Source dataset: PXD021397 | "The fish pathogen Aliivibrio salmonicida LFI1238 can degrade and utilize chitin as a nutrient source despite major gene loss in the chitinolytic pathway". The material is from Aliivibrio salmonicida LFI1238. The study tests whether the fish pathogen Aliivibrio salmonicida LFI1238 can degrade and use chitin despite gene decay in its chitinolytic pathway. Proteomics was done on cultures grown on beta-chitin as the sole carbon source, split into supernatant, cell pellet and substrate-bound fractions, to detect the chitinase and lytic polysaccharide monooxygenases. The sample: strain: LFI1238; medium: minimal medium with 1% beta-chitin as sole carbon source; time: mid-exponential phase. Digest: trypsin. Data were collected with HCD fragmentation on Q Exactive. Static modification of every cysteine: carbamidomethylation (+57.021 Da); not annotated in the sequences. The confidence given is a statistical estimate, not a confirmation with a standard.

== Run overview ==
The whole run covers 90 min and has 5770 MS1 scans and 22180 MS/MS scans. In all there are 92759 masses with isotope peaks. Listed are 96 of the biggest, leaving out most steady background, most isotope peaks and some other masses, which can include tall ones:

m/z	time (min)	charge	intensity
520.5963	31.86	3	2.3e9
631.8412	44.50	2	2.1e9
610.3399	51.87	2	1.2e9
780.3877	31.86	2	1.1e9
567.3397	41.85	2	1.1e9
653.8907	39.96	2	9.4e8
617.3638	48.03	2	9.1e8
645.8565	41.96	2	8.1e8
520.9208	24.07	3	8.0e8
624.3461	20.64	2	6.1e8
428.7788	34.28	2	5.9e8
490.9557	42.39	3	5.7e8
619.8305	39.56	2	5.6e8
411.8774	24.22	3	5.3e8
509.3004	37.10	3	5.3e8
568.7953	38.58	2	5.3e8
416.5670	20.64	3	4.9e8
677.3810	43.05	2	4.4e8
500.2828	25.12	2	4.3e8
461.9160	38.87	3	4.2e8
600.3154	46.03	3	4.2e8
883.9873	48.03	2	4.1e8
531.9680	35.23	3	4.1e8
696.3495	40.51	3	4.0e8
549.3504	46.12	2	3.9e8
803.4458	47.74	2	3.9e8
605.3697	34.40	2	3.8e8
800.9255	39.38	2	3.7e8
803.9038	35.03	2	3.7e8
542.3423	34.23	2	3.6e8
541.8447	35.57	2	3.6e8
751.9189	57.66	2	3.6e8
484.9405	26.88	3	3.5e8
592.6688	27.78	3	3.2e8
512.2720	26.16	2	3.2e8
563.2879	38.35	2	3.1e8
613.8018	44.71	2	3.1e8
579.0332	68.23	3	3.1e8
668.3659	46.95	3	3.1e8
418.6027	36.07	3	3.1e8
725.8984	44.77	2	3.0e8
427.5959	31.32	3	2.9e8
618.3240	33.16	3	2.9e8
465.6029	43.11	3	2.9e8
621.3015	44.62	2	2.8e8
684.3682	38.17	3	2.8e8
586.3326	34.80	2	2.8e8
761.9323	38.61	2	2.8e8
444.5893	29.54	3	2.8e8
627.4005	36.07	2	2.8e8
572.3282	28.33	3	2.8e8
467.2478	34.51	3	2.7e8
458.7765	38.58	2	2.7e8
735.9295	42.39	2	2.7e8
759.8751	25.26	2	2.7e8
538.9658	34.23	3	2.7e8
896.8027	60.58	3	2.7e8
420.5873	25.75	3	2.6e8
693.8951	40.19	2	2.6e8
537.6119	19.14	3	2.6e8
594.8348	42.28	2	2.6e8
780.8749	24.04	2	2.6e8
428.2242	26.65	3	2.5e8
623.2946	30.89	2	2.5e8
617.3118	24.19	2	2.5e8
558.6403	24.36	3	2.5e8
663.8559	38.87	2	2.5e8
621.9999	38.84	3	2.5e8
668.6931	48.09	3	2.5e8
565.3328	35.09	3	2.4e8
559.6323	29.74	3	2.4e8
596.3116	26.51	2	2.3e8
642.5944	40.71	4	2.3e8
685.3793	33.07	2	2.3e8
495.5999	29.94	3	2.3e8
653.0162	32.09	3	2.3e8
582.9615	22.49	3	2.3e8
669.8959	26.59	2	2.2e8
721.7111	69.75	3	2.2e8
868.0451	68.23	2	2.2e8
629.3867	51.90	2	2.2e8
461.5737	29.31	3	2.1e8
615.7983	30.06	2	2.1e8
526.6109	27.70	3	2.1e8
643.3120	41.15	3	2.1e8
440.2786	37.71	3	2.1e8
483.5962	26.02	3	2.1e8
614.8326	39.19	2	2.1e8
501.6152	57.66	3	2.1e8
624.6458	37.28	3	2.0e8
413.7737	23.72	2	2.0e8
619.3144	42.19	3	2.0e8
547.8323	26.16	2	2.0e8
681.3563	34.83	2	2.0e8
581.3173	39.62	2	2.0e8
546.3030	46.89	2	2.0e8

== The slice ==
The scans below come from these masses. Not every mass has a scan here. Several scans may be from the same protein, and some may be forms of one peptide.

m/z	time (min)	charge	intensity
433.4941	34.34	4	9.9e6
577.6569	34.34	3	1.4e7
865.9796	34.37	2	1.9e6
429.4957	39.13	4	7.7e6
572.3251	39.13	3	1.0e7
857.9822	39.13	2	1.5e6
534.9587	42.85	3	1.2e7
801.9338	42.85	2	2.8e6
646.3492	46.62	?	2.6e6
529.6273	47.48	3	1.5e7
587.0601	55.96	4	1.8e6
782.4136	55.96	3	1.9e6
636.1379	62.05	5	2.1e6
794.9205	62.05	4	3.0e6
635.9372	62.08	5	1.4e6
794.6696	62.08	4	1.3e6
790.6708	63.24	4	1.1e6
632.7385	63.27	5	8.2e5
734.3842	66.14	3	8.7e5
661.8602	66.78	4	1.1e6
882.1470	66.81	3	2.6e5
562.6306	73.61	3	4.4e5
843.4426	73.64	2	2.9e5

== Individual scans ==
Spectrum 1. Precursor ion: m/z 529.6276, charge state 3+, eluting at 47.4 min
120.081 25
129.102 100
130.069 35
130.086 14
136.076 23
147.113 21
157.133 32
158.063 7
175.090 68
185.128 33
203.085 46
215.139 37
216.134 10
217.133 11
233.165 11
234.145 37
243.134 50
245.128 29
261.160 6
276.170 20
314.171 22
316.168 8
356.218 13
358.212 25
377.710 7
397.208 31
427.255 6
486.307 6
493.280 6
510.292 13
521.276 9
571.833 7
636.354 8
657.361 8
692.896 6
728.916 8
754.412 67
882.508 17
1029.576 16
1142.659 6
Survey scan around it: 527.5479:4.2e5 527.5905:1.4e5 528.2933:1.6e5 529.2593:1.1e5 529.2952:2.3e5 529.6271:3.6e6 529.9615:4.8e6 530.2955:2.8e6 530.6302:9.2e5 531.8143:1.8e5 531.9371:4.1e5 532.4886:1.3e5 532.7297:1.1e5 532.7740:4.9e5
Rank 1: MALELFKPFIYSK (99%)
Annotated peaks: Imm-F (120.081), y1-H2O (129.102), y1-NH3 (130.086), Imm-Y (136.076), y1 (147.113), int(AL-CO) (157.133), a2 (175.090), int(AL) (185.128), b2 (203.085), int(LE-CO) (215.139), y2-H2O (216.134), int(PF-CO) (217.133), int(LF-CO) (233.165), y2 (234.145), int(LE) (243.134), int(PF) (245.128), int(LF) (261.160), int(FK) (276.170), int(ALE) (314.171), b3 (316.168), int(LEL) (356.218), int(PFI) (358.212), y6^2 (377.710), y3 (397.208), int(ALEL) (427.255), int(LFKP) (486.307), y4 (510.292), int(PFIY) (521.276), y9^2 (571.833), y10^2 (636.354), y5 (657.361), y11^2 (692.896), y6 (754.412), y7 (882.508), y8 (1029.576), y9 (1142.659)

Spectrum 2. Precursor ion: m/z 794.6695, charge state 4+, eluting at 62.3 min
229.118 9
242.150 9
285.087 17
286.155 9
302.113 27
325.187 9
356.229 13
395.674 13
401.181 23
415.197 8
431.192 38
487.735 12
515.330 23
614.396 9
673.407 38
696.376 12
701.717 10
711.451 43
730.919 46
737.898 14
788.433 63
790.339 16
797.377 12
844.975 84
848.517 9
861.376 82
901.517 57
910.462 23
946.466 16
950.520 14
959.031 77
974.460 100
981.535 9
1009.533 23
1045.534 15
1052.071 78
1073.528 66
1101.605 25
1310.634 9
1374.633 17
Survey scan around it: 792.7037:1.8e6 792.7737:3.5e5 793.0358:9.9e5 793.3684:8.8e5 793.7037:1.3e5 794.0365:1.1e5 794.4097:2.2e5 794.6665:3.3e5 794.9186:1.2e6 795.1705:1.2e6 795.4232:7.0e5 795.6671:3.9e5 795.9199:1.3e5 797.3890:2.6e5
Rank 1: M[Oxidation]VEREEAIVWDILDDVIREHPVLLNR (99%)
Annotated peaks: int(VE) (229.118), int(VW) (286.155), int(WD) (302.113), y6^2 (356.229), b6^2 (395.674), int(VWD) (401.181), int(WDI) (415.197), b7^2 (431.192), b8^2 (487.735), y4 (515.330), y5 (614.396), y11^2 (673.407), y17^3 (701.717), y6 (711.451), y12^2 (730.919), y13^2 (788.433), b6 (790.339), b7-CH4SO (797.377), y14^2 (844.975), y7 (848.517), b7 (861.376), y15^2 (901.517), b8-CH4SO (910.462), a8 (946.466), y16-NH3^2 (950.520), y16^2 (959.031), b8 (974.460), b9-CH4SO (1009.533), a9 (1045.534), y17^2 (1052.071), b9 (1073.528), y18^2 (1101.605), b11-CH4SO (1310.634), b11 (1374.633)

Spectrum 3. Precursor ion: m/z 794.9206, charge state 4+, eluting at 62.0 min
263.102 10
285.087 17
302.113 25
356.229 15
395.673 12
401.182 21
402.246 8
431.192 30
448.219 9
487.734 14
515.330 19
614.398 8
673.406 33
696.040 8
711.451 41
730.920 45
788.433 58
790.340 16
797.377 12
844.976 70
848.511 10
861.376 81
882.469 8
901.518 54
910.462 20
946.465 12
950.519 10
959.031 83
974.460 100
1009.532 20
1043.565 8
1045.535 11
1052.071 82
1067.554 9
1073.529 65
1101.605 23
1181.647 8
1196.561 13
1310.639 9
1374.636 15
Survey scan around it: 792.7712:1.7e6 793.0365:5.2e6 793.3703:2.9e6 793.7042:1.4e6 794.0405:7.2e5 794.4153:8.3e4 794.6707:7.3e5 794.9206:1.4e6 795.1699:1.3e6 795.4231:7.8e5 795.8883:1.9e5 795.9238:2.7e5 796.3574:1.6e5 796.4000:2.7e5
Rank 1: M[Oxidation]VEREEAIVWDILDDVIREHPVLLNR with an M+1 precursor (99%)
Annotated peaks: int(WD) (302.113), y6^2 (356.229), b6^2 (395.673), int(VWD) (401.182), y3 (402.246), b7^2 (431.192), b8^2 (487.734), y4 (515.330), y5 (614.398), y11^2 (673.406), y6 (711.451), y12^2 (730.920), y13^2 (788.433), b6 (790.340), b7-CH4SO (797.377), y14^2 (844.976), y7 (848.511), b7 (861.376), y15^2 (901.518), b8-CH4SO (910.462), a8 (946.465), y16-NH3^2 (950.519), y16^2 (959.031), b8 (974.460), b9-CH4SO (1009.532), y17-NH3^2 (1043.565), a9 (1045.535), y17^2 (1052.071), b9 (1073.529), y18^2 (1101.605), b11-CH4SO (1310.639), b11 (1374.636)

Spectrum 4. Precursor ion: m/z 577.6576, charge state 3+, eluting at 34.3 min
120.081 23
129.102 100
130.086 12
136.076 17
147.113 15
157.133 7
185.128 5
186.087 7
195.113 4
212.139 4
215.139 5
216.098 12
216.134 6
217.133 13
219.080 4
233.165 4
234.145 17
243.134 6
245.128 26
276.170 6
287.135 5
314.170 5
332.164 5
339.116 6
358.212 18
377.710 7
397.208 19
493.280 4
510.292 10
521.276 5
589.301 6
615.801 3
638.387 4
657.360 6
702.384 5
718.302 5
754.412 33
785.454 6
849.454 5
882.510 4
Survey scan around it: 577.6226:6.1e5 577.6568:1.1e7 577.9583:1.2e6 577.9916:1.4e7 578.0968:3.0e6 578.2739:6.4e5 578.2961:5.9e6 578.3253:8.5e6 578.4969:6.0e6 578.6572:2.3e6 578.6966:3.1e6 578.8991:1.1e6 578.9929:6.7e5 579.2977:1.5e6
Compared with scan 1, this peptide measures about 144.09 Da heavier. Recurring here: scan 1's y1, y2, y3, y4, y5, y6, y6^2 and y7.
Rank 1: KM[Oxidation]ALELFKPFIYSK (99%)
Annotated peaks: Imm-F (120.081), y1-H2O (129.102), y1-NH3 (130.086), Imm-Y (136.076), y1 (147.113), int(AL-CO) (157.133), int(AL) (185.128), b2-CH4SO (212.139), int(LE-CO) (215.139), y2-H2O (216.134), int(PF-CO) (217.133), int(M[Oxidation]A) (219.080), y2 (234.145), int(LE) (243.134), int(PF) (245.128), int(FK) (276.170), int(ALE) (314.170), int(M[Oxidation]AL) (332.164), int(PFI) (358.212), y6^2 (377.710), y3 (397.208), y4 (510.292), int(PFIY) (521.276), b5 (589.301), b6-CH4SO (638.387), y5 (657.360), b6 (702.384), y6 (754.412), b7-CH4SO (785.454), b7 (849.454), y7 (882.510)

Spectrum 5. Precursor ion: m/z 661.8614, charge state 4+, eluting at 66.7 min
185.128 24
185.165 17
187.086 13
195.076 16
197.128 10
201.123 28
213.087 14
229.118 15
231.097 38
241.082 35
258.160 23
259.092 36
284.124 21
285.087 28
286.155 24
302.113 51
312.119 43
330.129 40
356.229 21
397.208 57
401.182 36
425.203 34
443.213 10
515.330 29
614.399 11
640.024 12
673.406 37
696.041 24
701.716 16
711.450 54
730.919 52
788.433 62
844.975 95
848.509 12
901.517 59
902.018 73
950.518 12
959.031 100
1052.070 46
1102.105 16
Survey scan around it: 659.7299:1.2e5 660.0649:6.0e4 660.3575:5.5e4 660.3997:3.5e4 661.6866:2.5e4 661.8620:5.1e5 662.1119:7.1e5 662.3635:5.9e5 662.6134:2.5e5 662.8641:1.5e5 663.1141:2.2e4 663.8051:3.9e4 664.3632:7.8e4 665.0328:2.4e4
Compared with scan 2, this peptide measures about 531.23 Da lighter. Recurring here: scan 2's y11^2, y12^2, y13^2, y14^2, y15^2, y16^2, y17^2 and y17^3.
Rank 1: EEAIVWDILDDVIREHPVLLNR (99%)
Annotated peaks: int(AI) (185.128), int(PV) (197.128), int(DI-CO) (201.123), int(DI) (229.118), a2 (231.097), b2-H2O (241.082), int(VW-CO) (258.160), b2 (259.092), int(VW) (286.155), int(WD) (302.113), b3-H2O (312.119), b3 (330.129), y6^2 (356.229), int(VWD) (401.182), b4-H2O (425.203), b4 (443.213), y4 (515.330), y5 (614.399), y11^2 (673.406), y17^3 (701.716), y6 (711.450), y12^2 (730.919), y13^2 (788.433), y14^2 (844.975), y7 (848.509), y15^2 (901.517), y15^2 13C (902.018), y16-NH3^2 (950.518), y16^2 (959.031), y17^2 (1052.070)

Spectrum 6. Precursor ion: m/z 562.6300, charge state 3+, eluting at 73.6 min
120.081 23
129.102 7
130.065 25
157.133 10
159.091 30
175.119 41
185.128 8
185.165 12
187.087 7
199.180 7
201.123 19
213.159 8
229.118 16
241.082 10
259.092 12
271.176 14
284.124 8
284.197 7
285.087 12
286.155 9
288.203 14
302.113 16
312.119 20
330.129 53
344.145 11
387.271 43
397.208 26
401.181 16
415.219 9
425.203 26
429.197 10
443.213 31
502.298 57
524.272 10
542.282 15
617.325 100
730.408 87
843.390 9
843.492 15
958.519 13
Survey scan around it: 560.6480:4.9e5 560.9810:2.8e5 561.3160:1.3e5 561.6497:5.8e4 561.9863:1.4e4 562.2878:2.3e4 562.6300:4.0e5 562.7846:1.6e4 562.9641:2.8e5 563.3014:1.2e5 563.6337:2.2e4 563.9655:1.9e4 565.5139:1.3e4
Compared with scan 5, this peptide measures about 958.55 Da lighter. Recurring here: that scan's b2, b3 and b4.
Rank 1: EEAIVWDILDDVIR (99%)
Annotated peaks: int(AI-CO) (157.133), Imm-W (159.091), y1 (175.119), int(AI) (185.128), int(IV-CO) (185.165), int(DI-CO) (201.123), int(IV) (213.159), int(DI) (229.118), b2-H2O (241.082), b2 (259.092), y2-NH3 (271.176), int(AIV) (284.197), int(VW) (286.155), y2 (288.203), int(WD) (302.113), b3-H2O (312.119), b3 (330.129), int(LDD) (344.145), y3 (387.271), int(VWD) (401.181), a4 (415.219), b4-H2O (425.203), b4 (443.213), y4 (502.298), b5-H2O (524.272), b5 (542.282), y5 (617.325), y6 (730.408), b7 (843.390), y7 (843.492), y8 (958.519)

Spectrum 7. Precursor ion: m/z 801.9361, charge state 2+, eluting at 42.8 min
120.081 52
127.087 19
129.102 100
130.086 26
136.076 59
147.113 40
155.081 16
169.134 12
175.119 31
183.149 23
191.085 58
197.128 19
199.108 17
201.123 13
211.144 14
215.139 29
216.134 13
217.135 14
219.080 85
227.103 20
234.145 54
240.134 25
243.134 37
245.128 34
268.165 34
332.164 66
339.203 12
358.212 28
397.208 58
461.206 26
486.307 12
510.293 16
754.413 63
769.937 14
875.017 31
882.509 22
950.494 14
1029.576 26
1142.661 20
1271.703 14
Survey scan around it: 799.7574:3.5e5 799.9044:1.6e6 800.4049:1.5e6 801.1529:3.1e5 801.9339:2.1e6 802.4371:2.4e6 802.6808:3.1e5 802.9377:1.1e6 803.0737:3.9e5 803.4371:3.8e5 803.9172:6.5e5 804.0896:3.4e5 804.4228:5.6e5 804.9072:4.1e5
Against scan 1, the neutral mass is about 16.00 Da heavier. The peaks in common include scan 1's y1, y2, y3, y4, y6, y7, y8 and y9. Moved by the same mass: scan 1's b2 to 219.080, b3 to 332.164.
Rank 1: M[Oxidation]ALELFKPFIYSK (99%)
Annotated peaks: Imm-F (120.081), y1-H2O (129.102), y1-NH3 (130.086), Imm-Y (136.076), y1 (147.113), b2-CH4SO (155.081), a2 (191.085), int(LE-CO) (215.139), y2-H2O (216.134), int(PF-CO) (217.135), b2 (219.080), y2 (234.145), int(LE) (243.134), int(PF) (245.128), b3-CH4SO (268.165), b3 (332.164), int(PFI) (358.212), y3 (397.208), b4 (461.206), int(LFKP) (486.307), y4 (510.293), y6 (754.413), parent-CH4SO^2 (769.937), y7 (882.509), y8 (1029.576), y9 (1142.661), y10 (1271.703)

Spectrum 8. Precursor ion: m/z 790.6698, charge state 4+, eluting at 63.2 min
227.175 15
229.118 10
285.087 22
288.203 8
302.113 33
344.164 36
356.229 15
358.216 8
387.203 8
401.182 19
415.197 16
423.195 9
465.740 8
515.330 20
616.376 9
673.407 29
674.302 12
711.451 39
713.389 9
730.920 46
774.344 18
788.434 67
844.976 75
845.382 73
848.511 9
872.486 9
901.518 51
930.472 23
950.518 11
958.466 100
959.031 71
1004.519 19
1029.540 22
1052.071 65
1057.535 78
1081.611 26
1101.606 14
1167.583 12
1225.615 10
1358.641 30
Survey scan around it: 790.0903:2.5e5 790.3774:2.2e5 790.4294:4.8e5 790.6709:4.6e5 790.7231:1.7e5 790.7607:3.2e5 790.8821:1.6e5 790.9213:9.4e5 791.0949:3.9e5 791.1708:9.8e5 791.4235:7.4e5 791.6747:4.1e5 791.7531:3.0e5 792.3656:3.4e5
Compared with scan 2, the neutral mass is about 16.00 Da lighter. Recurring here: that scan's y11^2, y12^2, y13^2, y14^2, y15^2, y16^2, y17^2 and y18^2. Moved by the same mass, divided by the ion's charge: that scan's b6 to 774.344, b7 to 845.382, b7^2 to 423.195, b8 to 958.466, b9 to 1057.535.
Rank 1: MVEREEAIVWDILDDVIREHPVLLNR (99%)
Annotated peaks: int(IL) (227.175), int(VE) (229.118), int(WD) (302.113), y6^2 (356.229), int(VWD) (401.182), int(ERE) (415.197), b7^2 (423.195), y4 (515.330), y11^2 (673.407), y6 (711.451), y12^2 (730.920), b6 (774.344), y13^2 (788.434), y14^2 (844.976), b7 (845.382), y7 (848.511), y15^2 (901.518), a8 (930.472), y16-NH3^2 (950.518), b8 (958.466), y16^2 (959.031), a9 (1029.540), y17^2 (1052.071), b9 (1057.535), y18^2 (1101.606), b11 (1358.641)

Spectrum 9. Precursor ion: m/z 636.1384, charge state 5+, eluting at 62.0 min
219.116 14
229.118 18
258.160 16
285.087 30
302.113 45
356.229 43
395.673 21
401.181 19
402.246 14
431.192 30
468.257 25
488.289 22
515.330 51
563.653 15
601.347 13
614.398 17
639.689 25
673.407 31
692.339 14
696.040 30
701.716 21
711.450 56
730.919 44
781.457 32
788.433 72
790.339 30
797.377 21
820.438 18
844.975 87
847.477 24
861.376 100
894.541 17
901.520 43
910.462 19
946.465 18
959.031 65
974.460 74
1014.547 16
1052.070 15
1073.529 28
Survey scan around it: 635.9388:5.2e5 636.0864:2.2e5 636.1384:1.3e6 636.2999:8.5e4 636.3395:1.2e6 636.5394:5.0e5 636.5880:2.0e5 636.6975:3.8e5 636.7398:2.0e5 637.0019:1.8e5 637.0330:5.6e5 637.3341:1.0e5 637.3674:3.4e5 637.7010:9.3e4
Rank 1: M[Oxidation]VEREEAIVWDILDDVIREHPVLLNR with an M+1 precursor (99%)
Annotated peaks: a2 (219.116), int(VE) (229.118), int(WD) (302.113), y6^2 (356.229), b6^2 (395.673), int(VWD) (401.181), y3 (402.246), b7^2 (431.192), b4-CH4SO (468.257), y4 (515.330), y14^3 (563.653), y15^3 (601.347), y5 (614.398), y16^3 (639.689), y11^2 (673.407), y17^3 (701.716), y6 (711.450), y12^2 (730.919), y13^2 (788.433), b6 (790.339), b7-CH4SO (797.377), y14^2 (844.975), b7 (861.376), y15^2 (901.520), b8-CH4SO (910.462), a8 (946.465), y16^2 (959.031), b8 (974.460), y17^2 (1052.070), b9 (1073.529)

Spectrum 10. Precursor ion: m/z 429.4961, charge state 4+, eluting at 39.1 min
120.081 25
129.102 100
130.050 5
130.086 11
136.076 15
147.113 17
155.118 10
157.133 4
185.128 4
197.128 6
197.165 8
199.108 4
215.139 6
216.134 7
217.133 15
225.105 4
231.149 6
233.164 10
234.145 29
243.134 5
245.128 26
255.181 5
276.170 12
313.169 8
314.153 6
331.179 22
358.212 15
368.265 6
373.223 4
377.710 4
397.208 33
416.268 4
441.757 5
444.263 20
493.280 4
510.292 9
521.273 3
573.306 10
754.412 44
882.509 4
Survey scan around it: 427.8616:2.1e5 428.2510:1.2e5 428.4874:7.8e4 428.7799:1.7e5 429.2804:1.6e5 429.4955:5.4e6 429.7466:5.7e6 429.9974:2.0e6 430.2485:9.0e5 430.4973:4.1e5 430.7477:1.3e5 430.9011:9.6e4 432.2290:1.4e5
Compared with scan 4, this peptide measures about 16.00 Da lighter. Shared peaks include scan 4's y1, y2, y3, y4, y6, y6^2 and y7. Shifted by that mass: scan 4's b5 to 573.306.
Rank 1: KMALELFKPFIYSK (99%)
Annotated peaks: Imm-F (120.081), y1-H2O (129.102), y1-NH3 (130.086), Imm-Y (136.076), y1 (147.113), int(AL-CO) (157.133), int(AL) (185.128), y3^2 (199.108), int(LE-CO) (215.139), y2-H2O (216.134), int(PF-CO) (217.133), y2 (234.145), int(LE) (243.134), int(PF) (245.128), int(FK) (276.170), b3-H2O (313.169), b3-NH3 (314.153), b3 (331.179), int(PFI) (358.212), int(FKP) (373.223), y6^2 (377.710), y3 (397.208), a4 (416.268), y7^2 (441.757), b4 (444.263), y4 (510.292), int(PFIY) (521.273), b5 (573.306), y6 (754.412), y7 (882.509)

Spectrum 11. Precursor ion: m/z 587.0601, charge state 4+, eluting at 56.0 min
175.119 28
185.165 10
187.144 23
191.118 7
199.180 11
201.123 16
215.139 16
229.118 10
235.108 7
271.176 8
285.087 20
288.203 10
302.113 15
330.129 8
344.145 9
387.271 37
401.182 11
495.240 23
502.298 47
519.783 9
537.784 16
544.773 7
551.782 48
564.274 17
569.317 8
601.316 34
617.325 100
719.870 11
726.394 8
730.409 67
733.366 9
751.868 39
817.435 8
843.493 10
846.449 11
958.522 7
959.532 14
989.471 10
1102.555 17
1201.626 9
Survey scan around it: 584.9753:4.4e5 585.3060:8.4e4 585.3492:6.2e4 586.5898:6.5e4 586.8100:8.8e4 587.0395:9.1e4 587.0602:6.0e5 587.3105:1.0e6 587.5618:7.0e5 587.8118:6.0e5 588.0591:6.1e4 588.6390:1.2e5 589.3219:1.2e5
Compared with scan 6, this peptide measures about 659.34 Da heavier. The peaks in common include scan 6's y1, y2, y3, y4, y5, y6, y7 and y8. Moved by the same mass: that scan's b3 to 989.471 (b8 here), b4 to 1102.555 (b9 here), b5 to 1201.626 (b10 here).
Rank 1: KM[Oxidation]VEREEAIVWDILDDVIR (99%)
Annotated peaks: y1 (175.119), int(VE-CO) (201.123), int(VE) (229.118), y2-NH3 (271.176), y2 (288.203), int(WD) (302.113), int(EEA) (330.129), int(LDD) (344.145), y3 (387.271), int(VWD) (401.182), b8^2 (495.240), y4 (502.298), b9^2 (551.782), b10^2 (601.316), y5 (617.325), y6 (730.409), b12^2 (751.868), y7 (843.493), y8 (958.522), b8 (989.471), b9 (1102.555), b10 (1201.626)

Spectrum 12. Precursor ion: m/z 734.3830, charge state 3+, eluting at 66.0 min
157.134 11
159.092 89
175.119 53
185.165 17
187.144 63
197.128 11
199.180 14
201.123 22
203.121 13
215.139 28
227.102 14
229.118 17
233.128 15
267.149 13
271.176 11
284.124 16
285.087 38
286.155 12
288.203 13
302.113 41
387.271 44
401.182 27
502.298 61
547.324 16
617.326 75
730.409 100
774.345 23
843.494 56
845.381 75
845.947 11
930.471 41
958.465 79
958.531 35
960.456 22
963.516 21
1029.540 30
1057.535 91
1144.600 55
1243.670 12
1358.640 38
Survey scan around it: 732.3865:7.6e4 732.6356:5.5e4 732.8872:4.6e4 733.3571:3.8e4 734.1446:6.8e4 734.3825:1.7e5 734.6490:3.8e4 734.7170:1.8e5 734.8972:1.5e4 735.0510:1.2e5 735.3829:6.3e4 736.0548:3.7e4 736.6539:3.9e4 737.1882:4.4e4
Compared with scan 6, the neutral mass is about 515.26 Da heavier. Shared peaks include scan 6's y1, y2, y3, y4, y5, y6 and y7. Shifted by that mass: that scan's b2 to 774.345 (b6 here), b3 to 845.381 (b7 here), b4 to 958.465 (b8 here), b5 to 1057.535 (b9 here), b7 to 1358.640 (b11 here).
Rank 1: MVEREEAIVWDILDDVIR (99%)
Annotated peaks: Imm-W (159.092), y1 (175.119), int(VE-CO) (201.123), a2 (203.121), int(VE) (229.118), y2-NH3 (271.176), int(VW) (286.155), y2 (288.203), int(WD) (302.113), y3 (387.271), int(VWD) (401.182), y4 (502.298), y5 (617.326), y6 (730.409), b6 (774.345), y7 (843.494), b7 (845.381), a8 (930.471), b8 (958.465), a9 (1029.540), b9 (1057.535), y9 (1144.600), y10 (1243.670), b11 (1358.640)

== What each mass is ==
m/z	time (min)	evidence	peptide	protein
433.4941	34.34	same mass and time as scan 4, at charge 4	KM[Oxidation]ALELFKPFIYSK	rpoC
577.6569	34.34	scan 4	KM[Oxidation]ALELFKPFIYSK	rpoC
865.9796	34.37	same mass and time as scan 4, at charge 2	KM[Oxidation]ALELFKPFIYSK	rpoC
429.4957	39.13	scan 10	KMALELFKPFIYSK	rpoC
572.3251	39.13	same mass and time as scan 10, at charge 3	KMALELFKPFIYSK	rpoC
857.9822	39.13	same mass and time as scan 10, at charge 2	KMALELFKPFIYSK	rpoC
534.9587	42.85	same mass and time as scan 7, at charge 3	M[Oxidation]ALELFKPFIYSK	rpoC
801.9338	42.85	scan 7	M[Oxidation]ALELFKPFIYSK	rpoC
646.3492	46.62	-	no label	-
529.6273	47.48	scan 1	MALELFKPFIYSK	rpoC
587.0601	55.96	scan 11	KM[Oxidation]VEREEAIVWDILDDVIR	rpoC
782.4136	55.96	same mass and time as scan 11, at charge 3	KM[Oxidation]VEREEAIVWDILDDVIR	rpoC
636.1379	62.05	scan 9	M[Oxidation]VEREEAIVWDILDDVIREHPVLLNR with an M+1 precursor	rpoC
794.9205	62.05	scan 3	M[Oxidation]VEREEAIVWDILDDVIREHPVLLNR with an M+1 precursor	rpoC
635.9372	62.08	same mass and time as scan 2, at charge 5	M[Oxidation]VEREEAIVWDILDDVIREHPVLLNR	rpoC
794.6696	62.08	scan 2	M[Oxidation]VEREEAIVWDILDDVIREHPVLLNR	rpoC
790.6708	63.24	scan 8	MVEREEAIVWDILDDVIREHPVLLNR	rpoC
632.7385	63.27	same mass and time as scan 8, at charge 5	MVEREEAIVWDILDDVIREHPVLLNR	rpoC
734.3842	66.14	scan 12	MVEREEAIVWDILDDVIR	rpoC
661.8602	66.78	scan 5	EEAIVWDILDDVIREHPVLLNR	rpoC
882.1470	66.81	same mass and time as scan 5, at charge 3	EEAIVWDILDDVIREHPVLLNR	rpoC
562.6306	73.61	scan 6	EEAIVWDILDDVIR	rpoC
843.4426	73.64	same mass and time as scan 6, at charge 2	EEAIVWDILDDVIR	rpoC

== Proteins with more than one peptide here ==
- Scans 1, 2, 3, 4, 5, 6, 7, 8, 9, 10, 11 and 12: 7 peptides of DNA-directed RNA polymerase subunit beta' (rpoC, B6ENR2). These scans cover residues 371-384 and 399-425 of its 1401 residues.